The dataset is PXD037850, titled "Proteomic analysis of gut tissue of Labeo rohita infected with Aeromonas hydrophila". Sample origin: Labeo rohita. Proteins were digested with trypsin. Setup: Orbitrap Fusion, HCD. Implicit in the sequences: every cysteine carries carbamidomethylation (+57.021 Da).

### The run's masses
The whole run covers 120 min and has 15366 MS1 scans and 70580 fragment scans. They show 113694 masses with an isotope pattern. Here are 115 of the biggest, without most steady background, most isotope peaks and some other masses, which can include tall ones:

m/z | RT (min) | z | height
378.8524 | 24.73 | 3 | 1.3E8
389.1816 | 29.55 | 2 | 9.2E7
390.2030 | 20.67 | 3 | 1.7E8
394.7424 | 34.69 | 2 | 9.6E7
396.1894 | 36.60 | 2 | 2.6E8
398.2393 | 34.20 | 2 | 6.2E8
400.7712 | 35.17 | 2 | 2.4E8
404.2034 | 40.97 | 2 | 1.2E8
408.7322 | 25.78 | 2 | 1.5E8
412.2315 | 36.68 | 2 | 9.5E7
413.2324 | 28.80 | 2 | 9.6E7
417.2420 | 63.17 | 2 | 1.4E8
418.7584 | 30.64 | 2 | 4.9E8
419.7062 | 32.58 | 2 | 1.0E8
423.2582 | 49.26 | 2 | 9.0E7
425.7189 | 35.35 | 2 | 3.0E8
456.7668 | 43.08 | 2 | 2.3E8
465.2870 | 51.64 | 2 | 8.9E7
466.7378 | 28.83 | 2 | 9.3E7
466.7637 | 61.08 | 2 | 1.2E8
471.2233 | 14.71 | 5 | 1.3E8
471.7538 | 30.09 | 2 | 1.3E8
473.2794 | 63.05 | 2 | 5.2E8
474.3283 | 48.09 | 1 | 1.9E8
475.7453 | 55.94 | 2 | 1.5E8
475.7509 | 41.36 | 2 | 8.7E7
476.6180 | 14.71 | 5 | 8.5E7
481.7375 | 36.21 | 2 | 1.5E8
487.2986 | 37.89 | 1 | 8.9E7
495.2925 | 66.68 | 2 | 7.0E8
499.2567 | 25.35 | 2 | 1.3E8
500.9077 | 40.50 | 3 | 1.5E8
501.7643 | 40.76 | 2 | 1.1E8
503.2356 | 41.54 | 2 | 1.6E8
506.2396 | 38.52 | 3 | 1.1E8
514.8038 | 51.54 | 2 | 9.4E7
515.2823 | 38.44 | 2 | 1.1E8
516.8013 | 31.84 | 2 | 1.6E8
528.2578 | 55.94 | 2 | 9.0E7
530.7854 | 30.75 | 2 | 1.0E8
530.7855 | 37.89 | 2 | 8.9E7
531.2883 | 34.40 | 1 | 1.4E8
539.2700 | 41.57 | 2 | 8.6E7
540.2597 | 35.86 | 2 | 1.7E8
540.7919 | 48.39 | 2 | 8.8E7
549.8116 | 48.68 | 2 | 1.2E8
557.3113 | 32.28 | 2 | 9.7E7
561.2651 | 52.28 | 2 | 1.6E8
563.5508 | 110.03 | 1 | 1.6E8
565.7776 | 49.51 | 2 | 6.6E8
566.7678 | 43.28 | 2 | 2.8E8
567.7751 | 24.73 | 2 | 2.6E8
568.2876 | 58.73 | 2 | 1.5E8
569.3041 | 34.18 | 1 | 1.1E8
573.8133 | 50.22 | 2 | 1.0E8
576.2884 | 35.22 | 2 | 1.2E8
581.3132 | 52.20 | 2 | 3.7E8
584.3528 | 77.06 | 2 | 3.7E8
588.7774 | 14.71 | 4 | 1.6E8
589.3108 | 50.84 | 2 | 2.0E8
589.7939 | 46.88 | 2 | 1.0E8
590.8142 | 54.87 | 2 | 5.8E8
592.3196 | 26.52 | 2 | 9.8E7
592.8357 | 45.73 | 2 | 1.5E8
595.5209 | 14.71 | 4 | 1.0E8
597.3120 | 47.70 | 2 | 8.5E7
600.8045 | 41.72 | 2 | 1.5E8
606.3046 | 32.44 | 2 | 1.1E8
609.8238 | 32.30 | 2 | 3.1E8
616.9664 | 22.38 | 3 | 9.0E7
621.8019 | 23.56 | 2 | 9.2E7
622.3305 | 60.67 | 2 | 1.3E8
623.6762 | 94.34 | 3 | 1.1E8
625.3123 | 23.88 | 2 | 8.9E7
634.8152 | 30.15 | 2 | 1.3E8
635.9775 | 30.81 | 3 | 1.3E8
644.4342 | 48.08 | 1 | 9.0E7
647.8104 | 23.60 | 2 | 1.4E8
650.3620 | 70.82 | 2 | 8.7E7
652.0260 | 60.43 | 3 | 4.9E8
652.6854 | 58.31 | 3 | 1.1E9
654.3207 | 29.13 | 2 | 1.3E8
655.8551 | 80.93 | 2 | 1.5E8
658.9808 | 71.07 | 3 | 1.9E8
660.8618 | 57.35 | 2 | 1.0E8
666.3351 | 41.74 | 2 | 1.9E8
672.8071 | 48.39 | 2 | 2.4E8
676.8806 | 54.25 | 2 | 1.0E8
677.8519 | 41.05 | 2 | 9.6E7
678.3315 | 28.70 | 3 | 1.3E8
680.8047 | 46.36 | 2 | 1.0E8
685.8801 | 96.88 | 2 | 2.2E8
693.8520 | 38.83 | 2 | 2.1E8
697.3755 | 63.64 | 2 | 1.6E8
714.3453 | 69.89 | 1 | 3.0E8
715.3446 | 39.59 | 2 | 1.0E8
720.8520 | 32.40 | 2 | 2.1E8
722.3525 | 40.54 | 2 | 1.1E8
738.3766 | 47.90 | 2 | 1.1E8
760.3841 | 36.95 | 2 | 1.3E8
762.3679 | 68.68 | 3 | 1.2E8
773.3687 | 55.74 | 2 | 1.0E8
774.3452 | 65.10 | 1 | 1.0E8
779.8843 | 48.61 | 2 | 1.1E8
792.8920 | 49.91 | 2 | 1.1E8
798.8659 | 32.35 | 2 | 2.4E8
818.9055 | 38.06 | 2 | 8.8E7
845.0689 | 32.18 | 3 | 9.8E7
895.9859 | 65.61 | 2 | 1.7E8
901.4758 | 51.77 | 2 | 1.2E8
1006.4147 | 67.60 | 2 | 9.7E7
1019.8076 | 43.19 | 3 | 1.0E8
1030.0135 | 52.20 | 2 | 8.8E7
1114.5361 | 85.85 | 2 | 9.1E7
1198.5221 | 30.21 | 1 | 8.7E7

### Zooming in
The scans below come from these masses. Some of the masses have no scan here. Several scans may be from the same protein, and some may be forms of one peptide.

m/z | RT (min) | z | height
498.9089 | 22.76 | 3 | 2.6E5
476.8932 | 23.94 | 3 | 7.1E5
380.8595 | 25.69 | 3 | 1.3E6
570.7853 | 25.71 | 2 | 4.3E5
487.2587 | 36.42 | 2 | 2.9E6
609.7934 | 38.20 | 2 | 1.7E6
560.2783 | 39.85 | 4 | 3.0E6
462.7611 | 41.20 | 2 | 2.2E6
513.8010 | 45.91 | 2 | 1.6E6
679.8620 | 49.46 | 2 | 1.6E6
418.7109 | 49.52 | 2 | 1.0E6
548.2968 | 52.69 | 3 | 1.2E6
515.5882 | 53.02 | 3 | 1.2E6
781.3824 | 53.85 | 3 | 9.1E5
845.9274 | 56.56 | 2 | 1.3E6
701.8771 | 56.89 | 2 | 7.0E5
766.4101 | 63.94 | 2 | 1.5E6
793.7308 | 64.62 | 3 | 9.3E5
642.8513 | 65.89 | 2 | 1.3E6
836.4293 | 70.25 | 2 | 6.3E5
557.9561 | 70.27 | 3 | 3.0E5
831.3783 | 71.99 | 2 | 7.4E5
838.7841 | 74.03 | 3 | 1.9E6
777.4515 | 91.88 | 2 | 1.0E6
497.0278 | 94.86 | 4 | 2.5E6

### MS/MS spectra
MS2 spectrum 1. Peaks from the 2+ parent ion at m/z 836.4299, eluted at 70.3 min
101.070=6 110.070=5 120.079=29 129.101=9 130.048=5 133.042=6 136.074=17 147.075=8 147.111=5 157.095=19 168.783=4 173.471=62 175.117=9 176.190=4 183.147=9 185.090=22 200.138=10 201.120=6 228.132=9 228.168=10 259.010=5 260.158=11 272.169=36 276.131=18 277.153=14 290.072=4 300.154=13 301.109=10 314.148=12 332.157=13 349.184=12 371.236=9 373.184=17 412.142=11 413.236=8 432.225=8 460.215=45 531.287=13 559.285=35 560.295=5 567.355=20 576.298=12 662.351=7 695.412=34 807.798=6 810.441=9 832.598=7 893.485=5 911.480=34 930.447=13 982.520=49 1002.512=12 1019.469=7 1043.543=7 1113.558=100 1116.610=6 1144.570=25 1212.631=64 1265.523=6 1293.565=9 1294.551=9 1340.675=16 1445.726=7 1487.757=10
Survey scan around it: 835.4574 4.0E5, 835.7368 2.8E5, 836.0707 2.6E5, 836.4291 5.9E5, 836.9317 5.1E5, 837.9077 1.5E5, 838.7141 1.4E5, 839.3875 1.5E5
Labelled peaks: 175.117 y1, 272.169 y2, 371.236 y3, 567.355 y5, 695.412 y6, 810.441 y7, 911.480 y8, 982.520 y9, 1113.558 y10, 1212.631 y11, 1340.675 y12, 1487.757 y13, 185.090 b2, 332.157 b3, 460.215 b4, 559.285 b5, 314.148 b3-H2O, 157.095 a2, 531.287 a5, 200.138 int. QV-CO, 228.132 int. QV, 276.131 int. FQ, 373.184 int. PFQ, 101.070 immonium Q, 120.079 immonium F
What it could be:
#1 SPFQVMATDQPVVPR (prob. 99%)
From: Filamin-C-like isoform X2 (ROHU_002527, A0A498NCY2)

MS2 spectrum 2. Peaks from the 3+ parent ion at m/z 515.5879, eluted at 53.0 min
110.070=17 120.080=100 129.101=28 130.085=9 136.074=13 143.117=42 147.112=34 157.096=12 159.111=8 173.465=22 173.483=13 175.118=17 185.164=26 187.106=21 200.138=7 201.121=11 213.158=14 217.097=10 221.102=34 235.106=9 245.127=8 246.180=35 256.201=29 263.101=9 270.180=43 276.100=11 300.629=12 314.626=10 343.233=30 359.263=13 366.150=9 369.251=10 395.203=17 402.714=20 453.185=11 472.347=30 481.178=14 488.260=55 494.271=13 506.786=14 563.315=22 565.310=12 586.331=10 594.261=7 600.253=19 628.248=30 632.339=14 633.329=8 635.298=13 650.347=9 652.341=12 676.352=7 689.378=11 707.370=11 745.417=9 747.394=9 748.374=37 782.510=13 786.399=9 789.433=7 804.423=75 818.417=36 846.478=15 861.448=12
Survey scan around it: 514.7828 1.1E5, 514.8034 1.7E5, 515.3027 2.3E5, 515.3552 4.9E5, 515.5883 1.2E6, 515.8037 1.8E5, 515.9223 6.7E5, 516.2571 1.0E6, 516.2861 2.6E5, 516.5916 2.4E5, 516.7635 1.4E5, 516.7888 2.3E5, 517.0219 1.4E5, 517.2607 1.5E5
Labelled peaks: 147.112 y1, 563.315 y5, 650.347 y6, 707.370 y7, 804.423 y8, 402.714 y8^2, 263.101 b2, 628.248 b5, 314.626 b5^2, 129.101 y1-H2O, 130.085 y1-NH3, 200.138 y2-H2O, 201.121 y2-NH3, 632.339 y6-H2O, 633.329 y6-NH3, 786.399 y8-H2O, 235.106 a2, 600.253 a5, 366.150 int. NNH, 481.178 int. DNNH, 110.070 immonium H, 120.080 immonium F
What it could be:
#1 FDNNHIPGSPFTAK (prob. 99%)
From: Filamin-C-like isoform X2 (ROHU_002527, A0A498NCY2)

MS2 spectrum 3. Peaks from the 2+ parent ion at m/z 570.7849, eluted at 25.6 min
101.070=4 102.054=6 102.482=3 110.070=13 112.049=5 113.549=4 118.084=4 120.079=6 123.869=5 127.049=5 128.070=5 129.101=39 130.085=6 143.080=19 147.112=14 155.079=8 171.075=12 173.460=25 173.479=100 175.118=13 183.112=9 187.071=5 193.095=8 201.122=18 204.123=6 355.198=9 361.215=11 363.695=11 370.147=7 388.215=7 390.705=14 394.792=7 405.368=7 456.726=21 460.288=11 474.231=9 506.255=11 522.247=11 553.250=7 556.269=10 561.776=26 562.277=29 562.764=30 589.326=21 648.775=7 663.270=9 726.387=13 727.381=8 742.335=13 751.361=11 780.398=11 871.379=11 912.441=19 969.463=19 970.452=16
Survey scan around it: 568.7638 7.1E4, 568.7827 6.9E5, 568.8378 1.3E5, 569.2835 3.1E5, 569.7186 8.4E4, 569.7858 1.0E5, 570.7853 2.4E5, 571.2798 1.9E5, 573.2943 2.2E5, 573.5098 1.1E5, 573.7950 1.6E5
Labelled peaks: 175.118 y1, 361.215 y3, 460.288 y4, 589.326 y5, 726.387 y6, 363.695 y6^2, 912.441 y8, 456.726 y8^2, 506.255 y9^2, 663.270 b6-H2O, 102.054 a1, 201.122 a2, 561.776 precursor-H2O^2, 562.277 precursor-NH3^2, 110.070 immonium H
What it could be:
#1 EVGEHEVSVR (prob. 99%)
From: Filamin-C-like isoform X2 (ROHU_002527, A0A498NCY2)

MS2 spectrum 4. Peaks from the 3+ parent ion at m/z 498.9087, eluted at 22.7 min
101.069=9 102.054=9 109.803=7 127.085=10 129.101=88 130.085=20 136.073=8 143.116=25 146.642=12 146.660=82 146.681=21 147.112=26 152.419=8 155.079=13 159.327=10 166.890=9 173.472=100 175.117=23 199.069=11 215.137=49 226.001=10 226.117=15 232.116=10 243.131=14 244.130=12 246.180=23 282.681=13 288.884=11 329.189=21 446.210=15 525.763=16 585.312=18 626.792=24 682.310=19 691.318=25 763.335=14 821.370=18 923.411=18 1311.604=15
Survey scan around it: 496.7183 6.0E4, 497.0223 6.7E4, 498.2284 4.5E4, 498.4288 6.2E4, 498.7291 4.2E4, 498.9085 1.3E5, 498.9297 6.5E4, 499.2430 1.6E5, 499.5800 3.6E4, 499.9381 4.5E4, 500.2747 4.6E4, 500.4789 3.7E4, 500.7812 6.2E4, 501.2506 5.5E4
Labelled peaks: 147.112 y1, 246.180 y2, 821.370 y7, 525.763 y9^2, 626.792 y11^2, 691.318 y12^2, 243.131 b2, 129.101 y1-H2O, 130.085 y1-NH3, 682.310 y12-H2O^2, 215.137 a2, 102.054 immonium E
What it could be:
#1 LESDKTNEATCVK (prob. 99%)
From: Filamin-C-like isoform X2 (ROHU_002527, A0A498NCY2)

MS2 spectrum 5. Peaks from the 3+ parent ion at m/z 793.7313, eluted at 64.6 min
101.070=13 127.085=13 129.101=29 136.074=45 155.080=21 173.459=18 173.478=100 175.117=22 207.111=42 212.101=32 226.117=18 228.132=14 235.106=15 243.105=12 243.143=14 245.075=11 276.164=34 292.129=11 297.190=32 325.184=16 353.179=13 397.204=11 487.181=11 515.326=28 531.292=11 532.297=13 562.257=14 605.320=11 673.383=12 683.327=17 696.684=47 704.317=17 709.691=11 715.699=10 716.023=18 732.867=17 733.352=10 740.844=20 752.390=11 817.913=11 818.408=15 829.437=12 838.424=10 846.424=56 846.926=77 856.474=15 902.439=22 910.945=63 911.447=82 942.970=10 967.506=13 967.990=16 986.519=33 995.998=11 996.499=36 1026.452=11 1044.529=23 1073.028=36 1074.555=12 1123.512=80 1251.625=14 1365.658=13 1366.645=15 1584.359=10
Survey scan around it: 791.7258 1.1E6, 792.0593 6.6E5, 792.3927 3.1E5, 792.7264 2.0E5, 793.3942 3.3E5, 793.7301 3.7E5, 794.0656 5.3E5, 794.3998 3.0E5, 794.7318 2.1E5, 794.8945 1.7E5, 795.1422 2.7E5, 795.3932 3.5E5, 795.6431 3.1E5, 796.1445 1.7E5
Labelled peaks: 175.117 y1, 276.164 y2, 605.320 y5, 752.390 y6, 1026.452 y8, 1123.512 y9, 562.257 y9^2, 1251.625 y10, 1365.658 y11, 683.327 y11^2, 732.867 y12^2, 817.913 y14^2, 846.424 y15^2, 910.945 y16^2, 995.998 y18^2, 1044.529 y19^2, 696.684 y19^3, 1073.028 y20^2, 235.106 b2, 292.129 b3, 902.439 y16-NH3^2, 996.499 b11-H2O, 207.111 a2, 127.085 int. GP-CO, 155.080 int. GP, 212.101 int. PN, 228.132 int. GGL, 243.143 int. NK, 325.184 int. GPGL, 397.204 int. PGLE, 136.074 immonium Y, 818.408 y14^2 iso1, 846.926 y15^2 iso1, 911.447 y16^2 iso1
What it could be:
#1 AYGPGLEGGLVNKPNCFTVETR (prob. 99%)
From: Filamin-C-like isoform X2 (ROHU_002527, A0A498NCY2)

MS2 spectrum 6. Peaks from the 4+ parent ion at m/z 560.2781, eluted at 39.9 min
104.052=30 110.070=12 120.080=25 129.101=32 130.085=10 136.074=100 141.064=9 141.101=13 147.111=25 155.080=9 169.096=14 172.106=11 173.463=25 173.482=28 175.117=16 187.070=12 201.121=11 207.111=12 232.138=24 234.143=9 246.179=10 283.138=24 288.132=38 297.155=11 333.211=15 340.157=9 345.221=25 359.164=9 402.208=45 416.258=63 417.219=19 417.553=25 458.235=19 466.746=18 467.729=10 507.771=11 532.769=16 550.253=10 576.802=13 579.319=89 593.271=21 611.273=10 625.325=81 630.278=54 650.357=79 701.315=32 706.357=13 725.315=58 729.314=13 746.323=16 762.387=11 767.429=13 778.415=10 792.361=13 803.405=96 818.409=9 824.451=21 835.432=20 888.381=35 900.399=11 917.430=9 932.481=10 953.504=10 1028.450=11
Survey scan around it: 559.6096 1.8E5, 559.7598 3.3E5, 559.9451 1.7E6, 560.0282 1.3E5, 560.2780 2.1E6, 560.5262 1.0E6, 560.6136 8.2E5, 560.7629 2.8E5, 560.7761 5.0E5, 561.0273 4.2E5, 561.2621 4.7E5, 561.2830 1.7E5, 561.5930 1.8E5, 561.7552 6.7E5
Labelled peaks: 147.111 y1, 246.179 y2, 333.211 y3, 767.429 y7, 824.451 y8, 953.504 y9, 576.802 y11^2, 625.325 y12^2, 417.219 y12^3, 611.273 b6, 725.315 b7, 888.381 b8, 129.101 y1-H2O, 130.085 y1-NH3, 532.769 y10-NH3^2, 297.155 int. PAQ, 340.157 int. THT, 110.070 immonium H, 136.074 immonium Y, 417.553 y12^3 iso1
What it could be:
#1 DGTHTVNYTPAQEGPHTVSVK (prob. 99%)
From: Filamin-C-like isoform X2 (ROHU_002527, A0A498NCY2)
Likely co-fragmented peptide: DKDQTTGPGQAYAIGR, 3+, precursor 559.94. Ions: 175.117 y1, 232.138 y2, 345.221 y3, 416.258 y4, 579.319 y5, 650.357 y6, 746.323 b7, 778.415 y7, 835.432 y8, 900.399 b9, 932.481 y9, 1028.450 b10

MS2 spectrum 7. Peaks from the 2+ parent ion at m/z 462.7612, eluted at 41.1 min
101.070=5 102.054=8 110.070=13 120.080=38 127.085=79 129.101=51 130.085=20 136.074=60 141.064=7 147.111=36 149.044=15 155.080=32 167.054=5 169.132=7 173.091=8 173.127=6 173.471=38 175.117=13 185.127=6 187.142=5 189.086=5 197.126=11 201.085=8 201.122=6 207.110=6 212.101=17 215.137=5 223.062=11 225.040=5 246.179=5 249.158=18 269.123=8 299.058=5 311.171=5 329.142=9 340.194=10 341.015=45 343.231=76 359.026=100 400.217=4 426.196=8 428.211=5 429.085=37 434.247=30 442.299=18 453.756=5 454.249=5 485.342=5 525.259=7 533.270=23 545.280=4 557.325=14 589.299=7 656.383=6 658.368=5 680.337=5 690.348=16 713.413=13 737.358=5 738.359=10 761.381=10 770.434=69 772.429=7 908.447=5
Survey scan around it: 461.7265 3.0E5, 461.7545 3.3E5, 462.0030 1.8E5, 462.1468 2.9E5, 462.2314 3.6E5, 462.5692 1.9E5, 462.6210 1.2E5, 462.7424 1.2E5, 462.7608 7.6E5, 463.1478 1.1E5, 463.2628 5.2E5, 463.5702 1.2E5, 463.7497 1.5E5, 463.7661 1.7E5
Labelled peaks: 147.111 y1, 246.179 y2, 343.231 y3, 442.299 y4, 557.325 y5, 713.413 y7, 770.434 y8, 434.247 y9^2, 155.080 b2, 212.101 b3, 269.123 b4, 129.101 y1-H2O, 130.085 y1-NH3, 127.085 a2, 453.756 precursor-H2O^2, 311.171 int. PGGV, 329.142 int. GGVD, 426.196 int. PGGVD, 525.259 int. PGGVDV
What it could be:
#1 GPGGVDVPVK (prob. 99%)
From: Filamin-C-like isoform X2 (ROHU_002527, A0A498NCY2)
Likely co-fragmented peptide: YLAEFATGNDRK, 3+, precursor 462.23. Ions: 589.299 y5, 690.348 y6, 761.381 y7, 908.447 y8

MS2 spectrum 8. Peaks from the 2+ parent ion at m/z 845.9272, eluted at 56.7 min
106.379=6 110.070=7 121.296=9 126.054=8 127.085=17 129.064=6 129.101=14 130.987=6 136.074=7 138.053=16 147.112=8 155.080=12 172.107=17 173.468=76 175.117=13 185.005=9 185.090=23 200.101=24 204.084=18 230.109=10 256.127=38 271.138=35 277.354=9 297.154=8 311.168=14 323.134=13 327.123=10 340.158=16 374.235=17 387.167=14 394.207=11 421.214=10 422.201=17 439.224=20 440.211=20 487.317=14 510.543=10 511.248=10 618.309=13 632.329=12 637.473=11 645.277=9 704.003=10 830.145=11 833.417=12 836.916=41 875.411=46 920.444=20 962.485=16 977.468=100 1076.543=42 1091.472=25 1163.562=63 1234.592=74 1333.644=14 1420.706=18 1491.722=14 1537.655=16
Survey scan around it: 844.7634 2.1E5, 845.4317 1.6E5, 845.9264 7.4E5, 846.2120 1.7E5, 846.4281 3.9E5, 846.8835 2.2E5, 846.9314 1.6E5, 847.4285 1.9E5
Labelled peaks: 147.112 y1, 374.235 y3, 487.317 y4, 833.417 y7, 920.444 y8, 977.468 y9, 1076.543 y10, 1163.562 y11, 1234.592 y12, 1333.644 y13, 1420.706 y14, 1491.722 y15, 200.101 b2, 271.138 b3, 129.101 y1-H2O, 340.158 b4-H2O, 439.224 b5-H2O, 440.211 b5-NH3, 511.248 b6-NH3, 172.107 a2, 836.916 precursor-H2O^2
What it could be:
#1 QAASVASVGSACDLNLK (prob. 99%)
From: Filamin-C-like isoform X2 (ROHU_002527, A0A498NCY2)

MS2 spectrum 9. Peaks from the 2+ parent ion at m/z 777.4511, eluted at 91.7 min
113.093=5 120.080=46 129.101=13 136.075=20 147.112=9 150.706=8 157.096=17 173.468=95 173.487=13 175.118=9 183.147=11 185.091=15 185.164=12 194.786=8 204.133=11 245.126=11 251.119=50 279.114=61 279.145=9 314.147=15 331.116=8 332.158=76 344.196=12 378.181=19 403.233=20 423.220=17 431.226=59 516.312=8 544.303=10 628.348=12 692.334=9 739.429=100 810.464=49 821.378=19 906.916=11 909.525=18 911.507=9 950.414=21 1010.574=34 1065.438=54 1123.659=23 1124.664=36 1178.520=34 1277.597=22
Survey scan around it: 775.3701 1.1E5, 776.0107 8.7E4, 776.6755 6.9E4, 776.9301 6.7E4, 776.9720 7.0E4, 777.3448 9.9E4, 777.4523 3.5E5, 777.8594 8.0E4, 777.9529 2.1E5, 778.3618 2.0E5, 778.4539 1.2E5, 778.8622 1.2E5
Labelled peaks: 147.112 y1, 204.133 y2, 739.429 y7, 810.464 y8, 909.525 y9, 1010.574 y10, 1123.659 y11, 185.091 b2, 332.158 b3, 431.226 b4, 544.303 b5, 129.101 y1-H2O, 314.147 b3-H2O, 157.096 a2, 403.233 a4, 516.312 a5, 245.126 int. PF, 344.196 int. PFV, 423.220 int. PPLD, 120.080 immonium F
What it could be:
#1 SPFVITVAPPLDLGK (prob. 99%)
From: Filamin-C-like isoform X2 (ROHU_002527, A0A498NCY2)
Likely co-fragmented peptide: MFVLDEADEMLSR, 2+, precursor 778.36. Ions: 175.118 y1, 279.114 b2, 378.181 b3, 821.378 y7, 950.414 y8, 1065.438 y9, 1178.520 y10, 1277.597 y11

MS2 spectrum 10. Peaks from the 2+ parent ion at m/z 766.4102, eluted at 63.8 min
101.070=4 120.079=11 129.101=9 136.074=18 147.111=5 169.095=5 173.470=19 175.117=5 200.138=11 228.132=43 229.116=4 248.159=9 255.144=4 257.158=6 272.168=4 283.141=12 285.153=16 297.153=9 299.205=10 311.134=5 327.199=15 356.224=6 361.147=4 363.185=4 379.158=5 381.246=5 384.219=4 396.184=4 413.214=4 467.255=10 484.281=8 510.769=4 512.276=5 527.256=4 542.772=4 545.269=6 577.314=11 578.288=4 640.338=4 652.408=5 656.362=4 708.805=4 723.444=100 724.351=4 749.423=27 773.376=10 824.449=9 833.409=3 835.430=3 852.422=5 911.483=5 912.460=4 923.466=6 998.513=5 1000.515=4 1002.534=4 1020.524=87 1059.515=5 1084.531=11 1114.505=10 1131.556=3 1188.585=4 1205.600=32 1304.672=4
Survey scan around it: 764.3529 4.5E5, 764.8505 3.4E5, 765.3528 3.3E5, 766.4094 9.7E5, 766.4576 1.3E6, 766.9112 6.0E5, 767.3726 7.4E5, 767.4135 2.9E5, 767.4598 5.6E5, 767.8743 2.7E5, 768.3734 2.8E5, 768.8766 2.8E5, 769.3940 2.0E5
Labelled peaks: 147.111 y1, 248.159 y2, 363.185 y3, 577.314 y5, 923.466 y8, 1020.524 y9, 510.769 y9^2, 1205.600 y11, 1304.672 y12, 228.132 b3, 327.199 b4, 384.219 b5, 512.276 b6, 129.101 y1-H2O, 1131.556 y10-NH3, 1188.585 y11-NH3, 200.138 a3, 299.205 a4, 356.224 a5, 484.281 a6, 285.153 int. VGQ, 297.153 int. QPA, 545.269 int. PAQFT, 101.070 immonium Q, 120.079 immonium F
What it could be:
#1 GGIVGQPAQFTIDTK (prob. 99%)
From: Filamin-C-like isoform X2 (ROHU_002527, A0A498NCY2)

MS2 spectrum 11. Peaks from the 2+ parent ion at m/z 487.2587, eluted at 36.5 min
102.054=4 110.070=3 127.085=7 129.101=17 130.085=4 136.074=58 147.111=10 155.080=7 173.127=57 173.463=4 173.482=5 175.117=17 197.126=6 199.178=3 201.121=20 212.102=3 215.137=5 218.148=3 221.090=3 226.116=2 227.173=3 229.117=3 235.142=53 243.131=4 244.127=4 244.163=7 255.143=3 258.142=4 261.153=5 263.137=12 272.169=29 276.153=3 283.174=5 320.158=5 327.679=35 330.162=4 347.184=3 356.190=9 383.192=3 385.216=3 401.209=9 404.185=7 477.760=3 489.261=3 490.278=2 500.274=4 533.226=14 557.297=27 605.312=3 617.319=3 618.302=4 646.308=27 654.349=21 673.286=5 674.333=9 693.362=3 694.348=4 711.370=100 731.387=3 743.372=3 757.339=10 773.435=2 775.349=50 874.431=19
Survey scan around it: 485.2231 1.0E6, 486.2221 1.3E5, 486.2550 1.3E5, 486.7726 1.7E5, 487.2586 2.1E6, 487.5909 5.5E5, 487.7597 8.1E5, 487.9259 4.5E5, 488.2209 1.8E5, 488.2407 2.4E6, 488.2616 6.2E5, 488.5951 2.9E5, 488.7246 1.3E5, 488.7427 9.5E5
Labelled peaks: 175.117 y1, 272.169 y2, 401.209 y3, 500.274 y4, 557.297 y5, 654.349 y6, 327.679 y6^2, 711.370 y7, 356.190 y7^2, 874.431 y8, 263.137 b2, 320.158 b3, 255.143 y2-NH3, 693.362 y7-H2O, 694.348 y7-NH3, 347.184 y7-H2O^2, 235.142 a2, 127.085 int. GP-CO, 155.080 int. GP, 201.121 int. VE-CO, 212.102 int. GPG, 221.090 int. YG, 229.117 int. VE, 383.192 int. PGVE, 102.054 immonium E, 136.074 immonium Y
What it could be:
#1 VYGPGVEPR (prob. 99%)
From: Filamin-C-like isoform X2 (ROHU_002527, A0A498NCY2)

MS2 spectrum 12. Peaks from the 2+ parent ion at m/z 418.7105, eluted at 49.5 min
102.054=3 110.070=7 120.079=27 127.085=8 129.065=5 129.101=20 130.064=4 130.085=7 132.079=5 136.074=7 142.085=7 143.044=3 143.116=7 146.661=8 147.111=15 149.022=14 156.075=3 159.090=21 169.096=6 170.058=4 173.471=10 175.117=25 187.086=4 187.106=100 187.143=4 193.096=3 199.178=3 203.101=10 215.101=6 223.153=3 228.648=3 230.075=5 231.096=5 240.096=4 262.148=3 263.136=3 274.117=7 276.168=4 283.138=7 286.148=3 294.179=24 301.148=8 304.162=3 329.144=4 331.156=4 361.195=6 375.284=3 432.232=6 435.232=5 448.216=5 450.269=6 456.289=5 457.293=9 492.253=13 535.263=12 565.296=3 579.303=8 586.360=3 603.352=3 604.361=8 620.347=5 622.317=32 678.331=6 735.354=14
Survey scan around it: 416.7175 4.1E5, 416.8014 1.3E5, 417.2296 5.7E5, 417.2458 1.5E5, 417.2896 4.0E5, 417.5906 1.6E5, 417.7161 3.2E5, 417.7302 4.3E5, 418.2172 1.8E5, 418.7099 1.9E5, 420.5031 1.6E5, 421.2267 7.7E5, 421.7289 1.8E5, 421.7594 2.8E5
Labelled peaks: 147.111 y1, 294.179 y2, 450.269 y4, 565.296 y5, 622.317 y6, 361.195 y7^2, 215.101 b2, 129.101 y1-H2O, 130.085 y1-NH3, 276.168 y2-H2O, 187.106 a2, 230.075 int. GDG, 304.162 int. GVF, 329.144 int. VGDG, 120.079 immonium F
What it could be:
#1 DVGDGVFK (prob. 99%)
From: Filamin-C-like isoform X2 (ROHU_002527, A0A498NCY2)

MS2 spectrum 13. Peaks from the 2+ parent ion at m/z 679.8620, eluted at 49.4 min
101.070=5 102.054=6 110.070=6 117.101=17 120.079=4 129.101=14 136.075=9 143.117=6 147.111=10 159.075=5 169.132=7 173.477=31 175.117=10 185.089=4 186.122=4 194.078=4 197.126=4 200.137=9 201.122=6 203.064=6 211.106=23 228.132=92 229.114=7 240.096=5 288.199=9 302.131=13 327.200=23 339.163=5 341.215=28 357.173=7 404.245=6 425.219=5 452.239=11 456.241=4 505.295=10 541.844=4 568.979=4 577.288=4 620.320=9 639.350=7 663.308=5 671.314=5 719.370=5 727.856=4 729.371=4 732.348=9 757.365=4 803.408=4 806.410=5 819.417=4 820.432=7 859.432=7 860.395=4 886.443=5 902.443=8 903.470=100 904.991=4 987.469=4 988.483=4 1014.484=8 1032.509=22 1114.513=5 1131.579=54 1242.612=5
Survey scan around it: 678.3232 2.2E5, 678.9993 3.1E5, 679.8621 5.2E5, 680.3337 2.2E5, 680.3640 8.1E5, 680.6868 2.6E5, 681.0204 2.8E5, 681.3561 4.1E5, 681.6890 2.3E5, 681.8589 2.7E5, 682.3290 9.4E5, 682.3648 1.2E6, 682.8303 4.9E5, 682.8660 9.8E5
Labelled peaks: 147.111 y1, 404.245 y4, 505.295 y5, 620.320 y6, 903.470 y9, 452.239 y9^2, 1032.509 y10, 1131.579 y11, 228.132 b2, 327.200 b3, 456.241 b4, 129.101 y1-H2O, 886.443 y9-NH3, 1242.612 y12-NH3, 211.106 b2-NH3, 200.137 a2, 185.089 int. PS, 201.122 int. VE-CO, 229.114 int. VE, 302.131 int. SVD, 339.163 int. QVE-H2O, 357.173 int. QVE, 101.070 immonium Q, 102.054 immonium E
What it could be:
#1 VQVEPSVDTSGIK (prob. 99%)
From: Filamin-C-like isoform X2 (ROHU_002527, A0A498NCY2)

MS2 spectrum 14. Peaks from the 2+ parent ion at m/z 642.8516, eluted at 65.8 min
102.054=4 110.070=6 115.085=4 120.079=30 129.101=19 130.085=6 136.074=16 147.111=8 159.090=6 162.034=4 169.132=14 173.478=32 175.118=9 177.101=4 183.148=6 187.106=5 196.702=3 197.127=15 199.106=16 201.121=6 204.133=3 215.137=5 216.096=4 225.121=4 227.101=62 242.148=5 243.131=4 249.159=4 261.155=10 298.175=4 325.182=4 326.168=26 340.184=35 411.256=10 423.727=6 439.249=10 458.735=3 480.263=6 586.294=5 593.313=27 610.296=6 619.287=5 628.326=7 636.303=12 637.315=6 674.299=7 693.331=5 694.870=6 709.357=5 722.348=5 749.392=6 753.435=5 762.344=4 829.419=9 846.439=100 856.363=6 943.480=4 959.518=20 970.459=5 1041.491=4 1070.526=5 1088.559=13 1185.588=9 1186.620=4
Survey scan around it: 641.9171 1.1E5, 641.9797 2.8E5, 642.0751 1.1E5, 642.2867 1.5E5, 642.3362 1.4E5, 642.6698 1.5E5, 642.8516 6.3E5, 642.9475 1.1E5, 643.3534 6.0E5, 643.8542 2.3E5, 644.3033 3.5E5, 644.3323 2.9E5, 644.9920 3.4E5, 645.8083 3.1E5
Labelled peaks: 147.111 y1, 261.155 y2, 636.303 y5, 749.392 y6, 846.439 y7, 423.727 y7^2, 959.518 y8, 480.263 y8^2, 1088.559 y9, 593.313 y10^2, 197.127 b2, 326.168 b3, 439.249 b4, 129.101 y1-H2O, 130.085 y1-NH3, 619.287 y5-NH3, 829.419 y7-NH3, 169.132 a2, 298.175 a3, 411.256 a4, 199.106 int. PE-CO, 215.137 int. EL-CO, 225.121 int. EL-H2O, 227.101 int. PE, 243.131 int. EL, 325.182 int. PIN, 340.184 int. PEL, 586.294 int. PINNF, 102.054 immonium E, 120.079 immonium F
What it could be:
#1 VPELPINNFNK (prob. 99%)
From: Filamin-C-like isoform X2 (ROHU_002527, A0A498NCY2)

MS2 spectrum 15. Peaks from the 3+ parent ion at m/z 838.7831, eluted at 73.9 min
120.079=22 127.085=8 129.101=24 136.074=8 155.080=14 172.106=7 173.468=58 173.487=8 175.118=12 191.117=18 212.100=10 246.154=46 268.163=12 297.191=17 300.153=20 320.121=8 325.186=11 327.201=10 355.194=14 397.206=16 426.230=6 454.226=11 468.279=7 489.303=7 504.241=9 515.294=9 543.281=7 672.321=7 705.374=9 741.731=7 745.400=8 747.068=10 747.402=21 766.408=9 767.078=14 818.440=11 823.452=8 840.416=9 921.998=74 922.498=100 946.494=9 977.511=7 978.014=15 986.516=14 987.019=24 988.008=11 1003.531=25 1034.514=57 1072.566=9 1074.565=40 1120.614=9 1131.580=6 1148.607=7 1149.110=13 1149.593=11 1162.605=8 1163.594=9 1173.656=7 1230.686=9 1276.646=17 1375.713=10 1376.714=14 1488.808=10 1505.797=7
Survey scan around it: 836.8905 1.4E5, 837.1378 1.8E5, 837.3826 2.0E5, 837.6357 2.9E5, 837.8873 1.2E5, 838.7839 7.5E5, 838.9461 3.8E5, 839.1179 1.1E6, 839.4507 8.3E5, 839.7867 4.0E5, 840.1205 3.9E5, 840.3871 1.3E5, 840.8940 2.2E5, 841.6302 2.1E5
Labelled peaks: 175.118 y1, 246.154 y2, 1034.514 y9, 1162.605 y10, 1276.646 y11, 1375.713 y12, 1488.808 y13, 921.998 y17^2, 986.516 y18^2, 747.068 y21^3, 1148.607 y22^2, 672.321 b7, 977.511 b19^2, 543.281 y5-H2O, 978.014 y18-NH3^2, 191.117 a2, 212.100 int. GPG, 268.163 int. PGL, 325.186 int. GPGL, 327.201 int. IVN, 355.194 int. PTGV, 397.206 int. PGLE, 468.279 int. PTGVI, 120.079 immonium F, 747.402 y21^3 iso1, 922.498 y17^2 iso1, 987.019 y18^2 iso1, 1149.110 y22^2 iso1, 1376.714 y12 iso1
What it could be:
#1 AFGPGLEPTGVIVNKPTQFTVDAR (prob. 90%)
From: Filamin-C-like isoform X2 (ROHU_002527, A0A498NCY2)
Likely co-fragmented peptide: LADFGVAGQLTDTQIK, 2+, precursor 838.95. Ions: 300.153 b3, 504.241 b5, 705.374 y6, 1003.531 y9, 1074.565 y10

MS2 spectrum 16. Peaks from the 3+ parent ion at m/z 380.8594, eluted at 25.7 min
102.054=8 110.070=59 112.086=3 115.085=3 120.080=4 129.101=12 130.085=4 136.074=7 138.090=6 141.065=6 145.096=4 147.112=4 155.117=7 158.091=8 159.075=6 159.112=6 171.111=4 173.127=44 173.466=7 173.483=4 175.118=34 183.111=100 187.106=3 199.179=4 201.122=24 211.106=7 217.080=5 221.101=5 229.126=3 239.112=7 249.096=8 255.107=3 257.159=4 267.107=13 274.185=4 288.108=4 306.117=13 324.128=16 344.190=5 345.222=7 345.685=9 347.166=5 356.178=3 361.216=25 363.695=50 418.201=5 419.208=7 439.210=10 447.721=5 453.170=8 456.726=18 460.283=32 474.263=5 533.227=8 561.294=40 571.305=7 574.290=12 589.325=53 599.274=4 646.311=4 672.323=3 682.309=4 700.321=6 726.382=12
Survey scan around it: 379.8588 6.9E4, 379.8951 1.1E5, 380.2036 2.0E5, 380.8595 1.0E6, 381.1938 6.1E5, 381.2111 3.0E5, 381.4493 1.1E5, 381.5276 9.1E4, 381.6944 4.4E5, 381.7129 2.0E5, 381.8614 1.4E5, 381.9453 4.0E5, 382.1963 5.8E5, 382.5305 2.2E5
The same neutral mass as scan 3, at another charge and at about the same time. The peaks in common include scan 3's y1, y3, y4, y5, y6, y6^2 and y8^2.
Labelled peaks: 175.118 y1, 274.185 y2, 361.216 y3, 460.283 y4, 589.325 y5, 726.382 y6, 363.695 y6^2, 456.726 y8^2, 158.091 y1-NH3, 257.159 y2-NH3, 344.190 y3-NH3, 419.208 y7-H2O^2, 447.721 y8-H2O^2, 211.106 b2-H2O, 102.054 a1, 201.122 a2, 159.112 int. VS-CO, 187.106 int. VS, 239.112 int. EH-CO, 249.096 int. EH-H2O, 267.107 int. EH, 306.117 int. GEH-H2O, 324.128 int. GEH, 453.170 int. GEHE, 110.070 immonium H, 112.086 immonium R-NH3
What it could be:
#1 EVGEHEVSVR (prob. 99%)
From: Filamin-C-like isoform X2 (ROHU_002527, A0A498NCY2)

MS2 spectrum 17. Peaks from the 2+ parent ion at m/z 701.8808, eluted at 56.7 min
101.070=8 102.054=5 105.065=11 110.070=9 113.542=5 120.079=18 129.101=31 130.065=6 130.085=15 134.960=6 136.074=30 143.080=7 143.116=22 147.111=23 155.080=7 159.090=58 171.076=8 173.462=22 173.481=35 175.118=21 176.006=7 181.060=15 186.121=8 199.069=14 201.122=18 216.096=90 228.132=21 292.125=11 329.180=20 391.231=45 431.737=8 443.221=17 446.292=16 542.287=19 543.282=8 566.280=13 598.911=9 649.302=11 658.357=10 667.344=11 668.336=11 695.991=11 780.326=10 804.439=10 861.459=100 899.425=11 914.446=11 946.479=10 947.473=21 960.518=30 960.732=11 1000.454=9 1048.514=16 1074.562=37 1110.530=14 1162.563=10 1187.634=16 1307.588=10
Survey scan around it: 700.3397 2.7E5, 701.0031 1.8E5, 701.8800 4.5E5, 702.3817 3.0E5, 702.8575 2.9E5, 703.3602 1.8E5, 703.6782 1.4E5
Labelled peaks: 147.111 y1, 446.292 y4, 804.439 y8, 861.459 y9, 960.518 y10, 1074.562 y11, 658.357 y13^2, 216.096 b2, 329.180 b3, 443.221 b4, 542.287 b5, 129.101 y1-H2O, 130.085 y1-NH3, 199.069 b2-NH3, 101.070 immonium Q
What it could be:
#1 SQLNVGTAADVSLK (prob. 99%)
From: Filamin-C-like isoform X2 (ROHU_002527, A0A498NCY2)

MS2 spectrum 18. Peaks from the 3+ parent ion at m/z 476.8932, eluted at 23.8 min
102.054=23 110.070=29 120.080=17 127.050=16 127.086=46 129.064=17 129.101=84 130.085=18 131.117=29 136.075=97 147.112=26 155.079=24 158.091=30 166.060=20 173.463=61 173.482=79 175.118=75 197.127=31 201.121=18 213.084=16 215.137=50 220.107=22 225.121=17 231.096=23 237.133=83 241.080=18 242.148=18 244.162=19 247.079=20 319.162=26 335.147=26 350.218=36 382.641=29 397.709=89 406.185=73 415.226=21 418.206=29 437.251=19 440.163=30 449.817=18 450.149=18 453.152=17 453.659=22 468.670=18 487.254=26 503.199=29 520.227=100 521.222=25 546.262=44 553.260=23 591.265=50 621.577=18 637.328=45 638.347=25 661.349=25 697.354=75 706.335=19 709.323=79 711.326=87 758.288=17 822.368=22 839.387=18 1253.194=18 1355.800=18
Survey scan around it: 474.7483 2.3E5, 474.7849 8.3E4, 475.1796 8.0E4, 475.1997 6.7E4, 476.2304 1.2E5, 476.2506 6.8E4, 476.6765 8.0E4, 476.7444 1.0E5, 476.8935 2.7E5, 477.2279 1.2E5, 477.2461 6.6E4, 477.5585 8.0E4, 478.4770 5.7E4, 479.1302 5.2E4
Labelled peaks: 175.118 y1, 335.147 y2, 406.185 y3, 520.227 y4, 591.265 y5, 237.133 b2, 350.218 b3, 437.251 b4, 637.328 b6, 158.091 y1-NH3, 503.199 y4-NH3, 102.054 immonium E, 110.070 immonium H
What it could be:
#1 VHISEASNANACR (prob. 99%)
From: Filamin-C-like isoform X2 (ROHU_002527, A0A498NCY2)

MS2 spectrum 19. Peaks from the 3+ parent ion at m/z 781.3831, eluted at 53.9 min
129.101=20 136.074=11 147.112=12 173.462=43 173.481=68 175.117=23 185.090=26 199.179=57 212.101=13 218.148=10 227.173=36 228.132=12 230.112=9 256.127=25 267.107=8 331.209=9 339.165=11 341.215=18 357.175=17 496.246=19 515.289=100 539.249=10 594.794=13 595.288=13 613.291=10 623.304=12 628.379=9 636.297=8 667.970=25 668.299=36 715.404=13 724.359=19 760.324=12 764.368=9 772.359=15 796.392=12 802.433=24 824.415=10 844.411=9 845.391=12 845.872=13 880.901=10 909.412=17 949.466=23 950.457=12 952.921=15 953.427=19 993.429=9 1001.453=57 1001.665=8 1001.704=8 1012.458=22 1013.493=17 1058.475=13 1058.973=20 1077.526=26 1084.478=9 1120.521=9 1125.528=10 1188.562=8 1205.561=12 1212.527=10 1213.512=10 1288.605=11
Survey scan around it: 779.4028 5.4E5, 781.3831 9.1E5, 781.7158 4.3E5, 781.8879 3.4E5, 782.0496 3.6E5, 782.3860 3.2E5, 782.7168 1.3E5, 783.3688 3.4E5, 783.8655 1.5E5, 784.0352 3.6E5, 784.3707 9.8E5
Labelled peaks: 175.117 y1, 496.246 y4, 668.299 y6, 796.392 y7, 1012.458 y9, 1288.605 y11, 845.391 y15^2, 880.901 y16^2, 909.412 y17^2, 952.921 y18^2, 1001.453 y19^2, 667.970 y19^3, 1058.475 y20^2, 227.173 b2, 341.215 b3, 636.297 y11-NH3^2, 199.179 a2, 136.074 immonium Y, 953.427 y18^2 iso1, 1058.973 y20^2 iso1
What it could be:
#1 IINPSGANTDAYITDKGDGTYR (prob. 99%)
From: Filamin-C-like isoform X2 (ROHU_002527, A0A498NCY2)

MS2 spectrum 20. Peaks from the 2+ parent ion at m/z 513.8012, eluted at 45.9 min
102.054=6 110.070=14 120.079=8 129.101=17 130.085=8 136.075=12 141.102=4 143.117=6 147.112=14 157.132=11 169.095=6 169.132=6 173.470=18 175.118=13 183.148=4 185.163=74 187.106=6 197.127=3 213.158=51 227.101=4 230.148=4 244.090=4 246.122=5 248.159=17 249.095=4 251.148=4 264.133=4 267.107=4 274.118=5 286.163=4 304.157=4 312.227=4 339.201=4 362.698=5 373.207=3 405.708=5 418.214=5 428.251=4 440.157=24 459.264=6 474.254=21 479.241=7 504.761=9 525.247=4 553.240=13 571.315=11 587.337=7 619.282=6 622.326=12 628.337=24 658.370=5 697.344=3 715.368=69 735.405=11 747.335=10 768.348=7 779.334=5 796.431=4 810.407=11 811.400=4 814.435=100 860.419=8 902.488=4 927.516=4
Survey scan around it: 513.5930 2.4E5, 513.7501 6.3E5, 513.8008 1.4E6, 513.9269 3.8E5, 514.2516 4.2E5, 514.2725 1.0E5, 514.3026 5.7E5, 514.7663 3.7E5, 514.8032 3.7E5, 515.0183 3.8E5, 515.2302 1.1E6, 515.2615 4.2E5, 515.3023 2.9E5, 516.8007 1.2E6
Labelled peaks: 175.118 y1, 304.157 y2, 571.315 y5, 286.163 y5^2, 628.337 y6, 715.368 y7, 814.435 y8, 927.516 y9, 213.158 b2, 312.227 b3, 796.431 y8-H2O, 185.163 a2, 169.095 int. VS-H2O, 187.106 int. VS, 102.054 immonium E
What it could be:
#1 VIVSGPGLER (prob. 99%)
From: Filamin-C-like isoform X2 (ROHU_002527, A0A498NCY2)

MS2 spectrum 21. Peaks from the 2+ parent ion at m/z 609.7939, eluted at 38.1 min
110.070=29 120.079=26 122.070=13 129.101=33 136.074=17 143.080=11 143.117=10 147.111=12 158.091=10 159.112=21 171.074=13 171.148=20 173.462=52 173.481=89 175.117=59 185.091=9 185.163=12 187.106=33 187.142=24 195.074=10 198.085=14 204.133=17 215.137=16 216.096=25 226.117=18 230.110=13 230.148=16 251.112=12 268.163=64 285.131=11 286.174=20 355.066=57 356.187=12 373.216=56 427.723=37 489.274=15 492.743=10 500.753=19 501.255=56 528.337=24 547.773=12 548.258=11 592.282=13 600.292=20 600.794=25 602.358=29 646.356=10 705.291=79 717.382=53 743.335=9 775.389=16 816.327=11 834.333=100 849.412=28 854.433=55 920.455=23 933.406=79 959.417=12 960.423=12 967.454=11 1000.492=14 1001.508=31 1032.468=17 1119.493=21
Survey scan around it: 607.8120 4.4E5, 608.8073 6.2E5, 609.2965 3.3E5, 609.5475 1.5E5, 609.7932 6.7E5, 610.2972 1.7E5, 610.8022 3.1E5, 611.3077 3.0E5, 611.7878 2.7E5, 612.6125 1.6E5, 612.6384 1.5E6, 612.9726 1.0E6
Labelled peaks: 175.117 y1, 373.216 y3, 705.291 y6, 834.333 y7, 933.406 y8, 1032.468 y9, 1119.493 y10, 187.106 b2, 286.174 b3, 158.091 y1-NH3, 356.187 y3-NH3, 816.327 y7-H2O, 268.163 b3-H2O, 159.112 a2
What it could be:
#1 VSVVEGCDPTR (prob. 99%)
From: Filamin-C-like isoform X2 (ROHU_002527, A0A498NCY2)
Likely co-fragmented peptide: NTFHDLSVQR, 2+, precursor 608.81. Ions: 216.096 b2, 489.274 y4, 602.358 y5, 717.382 y6, 1001.508 y8

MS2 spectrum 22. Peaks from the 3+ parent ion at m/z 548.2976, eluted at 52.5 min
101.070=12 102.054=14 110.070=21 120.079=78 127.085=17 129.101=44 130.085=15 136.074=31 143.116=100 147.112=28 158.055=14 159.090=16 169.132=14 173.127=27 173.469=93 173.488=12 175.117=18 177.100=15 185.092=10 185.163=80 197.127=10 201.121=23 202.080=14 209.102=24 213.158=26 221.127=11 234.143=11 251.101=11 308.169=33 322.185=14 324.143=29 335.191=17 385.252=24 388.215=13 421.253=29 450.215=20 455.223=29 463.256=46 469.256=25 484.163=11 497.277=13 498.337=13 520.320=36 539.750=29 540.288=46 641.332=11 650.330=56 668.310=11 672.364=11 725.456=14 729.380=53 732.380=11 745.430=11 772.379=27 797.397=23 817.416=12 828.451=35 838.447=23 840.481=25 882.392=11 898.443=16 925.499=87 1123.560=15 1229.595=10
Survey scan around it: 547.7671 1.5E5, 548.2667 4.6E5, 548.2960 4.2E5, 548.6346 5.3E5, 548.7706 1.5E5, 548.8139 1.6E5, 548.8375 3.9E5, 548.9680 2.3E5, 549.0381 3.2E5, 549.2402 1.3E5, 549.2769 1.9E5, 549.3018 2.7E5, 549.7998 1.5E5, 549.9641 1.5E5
Labelled peaks: 147.112 y1, 234.143 y2, 335.191 y3, 450.215 y4, 650.330 y6, 797.397 y7, 898.443 y8, 1123.560 y10, 213.158 b2, 421.253 b4, 520.320 b5, 745.430 b7, 497.277 b9^2, 129.101 y1-H2O, 130.085 y1-NH3, 185.163 a2, 308.169 int. AHV, 322.185 int. IAH, 101.070 immonium Q, 110.070 immonium H, 120.079 immonium F
What it could be:
#1 VIAHVPQTFTVDTSK (prob. 99%)
From: Filamin-C-like isoform X2 (ROHU_002527, A0A498NCY2)

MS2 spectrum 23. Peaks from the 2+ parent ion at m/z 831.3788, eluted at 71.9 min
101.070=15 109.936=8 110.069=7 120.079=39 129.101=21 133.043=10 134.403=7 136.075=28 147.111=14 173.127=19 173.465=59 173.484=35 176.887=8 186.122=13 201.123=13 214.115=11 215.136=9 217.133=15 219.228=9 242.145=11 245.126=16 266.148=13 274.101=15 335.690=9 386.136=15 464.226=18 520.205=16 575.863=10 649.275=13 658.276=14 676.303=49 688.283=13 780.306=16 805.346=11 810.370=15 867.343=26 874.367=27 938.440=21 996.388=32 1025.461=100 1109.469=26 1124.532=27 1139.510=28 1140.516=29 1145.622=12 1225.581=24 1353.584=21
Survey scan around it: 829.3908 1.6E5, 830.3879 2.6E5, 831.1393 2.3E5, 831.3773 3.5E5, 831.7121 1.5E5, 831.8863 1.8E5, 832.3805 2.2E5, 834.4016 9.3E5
Labelled peaks: 464.226 y4, 676.303 y6, 938.440 y8, 1025.461 y9, 1124.532 y10, 1225.581 y11, 274.101 b3, 520.205 b5-H2O, 136.075 immonium Y
What it could be:
#1 DGTYTVSYVPDMTGR (prob. 99%)
From: Filamin-C-like isoform X2 (ROHU_002527, A0A498NCY2)

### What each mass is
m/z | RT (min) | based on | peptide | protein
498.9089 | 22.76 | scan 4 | LESDKTNEATCVK | Filamin-C-like isoform X2 (A0A498NCY2)
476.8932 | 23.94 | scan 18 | VHISEASNANACR | Filamin-C-like isoform X2 (A0A498NCY2)
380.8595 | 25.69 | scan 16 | EVGEHEVSVR | Filamin-C-like isoform X2 (A0A498NCY2)
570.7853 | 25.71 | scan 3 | EVGEHEVSVR | Filamin-C-like isoform X2 (A0A498NCY2)
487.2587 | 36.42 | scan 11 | VYGPGVEPR | Filamin-C-like isoform X2 (A0A498NCY2)
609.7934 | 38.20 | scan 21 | VSVVEGCDPTR | Filamin-C-like isoform X2 (A0A498NCY2)
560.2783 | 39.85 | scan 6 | DGTHTVNYTPAQEGPHTVSVK | Filamin-C-like isoform X2 (A0A498NCY2)
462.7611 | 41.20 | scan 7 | GPGGVDVPVK | Filamin-C-like isoform X2 (A0A498NCY2)
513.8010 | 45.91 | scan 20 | VIVSGPGLER | Filamin-C-like isoform X2 (A0A498NCY2)
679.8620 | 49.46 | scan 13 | VQVEPSVDTSGIK | Filamin-C-like isoform X2 (A0A498NCY2)
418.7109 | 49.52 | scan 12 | DVGDGVFK | Filamin-C-like isoform X2 (A0A498NCY2)
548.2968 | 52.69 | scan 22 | VIAHVPQTFTVDTSK | Filamin-C-like isoform X2 (A0A498NCY2)
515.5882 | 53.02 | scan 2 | FDNNHIPGSPFTAK | Filamin-C-like isoform X2 (A0A498NCY2)
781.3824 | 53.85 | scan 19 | IINPSGANTDAYITDKGDGTYR | Filamin-C-like isoform X2 (A0A498NCY2)
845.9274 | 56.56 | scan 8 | QAASVASVGSACDLNLK | Filamin-C-like isoform X2 (A0A498NCY2)
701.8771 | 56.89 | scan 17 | SQLNVGTAADVSLK | Filamin-C-like isoform X2 (A0A498NCY2)
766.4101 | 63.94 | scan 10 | GGIVGQPAQFTIDTK | Filamin-C-like isoform X2 (A0A498NCY2)
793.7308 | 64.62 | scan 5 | AYGPGLEGGLVNKPNCFTVETR | Filamin-C-like isoform X2 (A0A498NCY2)
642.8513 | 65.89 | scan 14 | VPELPINNFNK | Filamin-C-like isoform X2 (A0A498NCY2)
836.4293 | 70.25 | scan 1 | SPFQVMATDQPVVPR | Filamin-C-like isoform X2 (A0A498NCY2)
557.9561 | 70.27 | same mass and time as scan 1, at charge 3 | SPFQVMATDQPVVPR | Filamin-C-like isoform X2 (A0A498NCY2)
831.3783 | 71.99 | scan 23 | DGTYTVSYVPDMTGR | Filamin-C-like isoform X2 (A0A498NCY2)
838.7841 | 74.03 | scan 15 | AFGPGLEPTGVIVNKPTQFTVDAR | Filamin-C-like isoform X2 (A0A498NCY2)
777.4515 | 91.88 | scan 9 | SPFVITVAPPLDLGK | Filamin-C-like isoform X2 (A0A498NCY2)
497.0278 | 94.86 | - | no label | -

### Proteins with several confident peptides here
- Scans 1, 2, 3, 4, 5, 6, 7, 8, 9, 10, 11, 12, 13, 14, 15, 16, 17, 18, 19, 20, 21, 22 and 23: 22 peptides of Filamin-C-like isoform X2 (ROHU_002527, A0A498NCY2). These scans cover residues 180-190, 473-485, 522-531, 534-541, 679-702, 961-975, 1022-1034, 1081-1095, 1165-1174, 1249-1270, 1299-1320, 1349-1359, 1362-1383, 1464-1478, 1505-1525, 1602-1616, 1726-1740, 1897-1910, 1920-1933, 1974-1983 and 2108-2124 of its 2689 residues.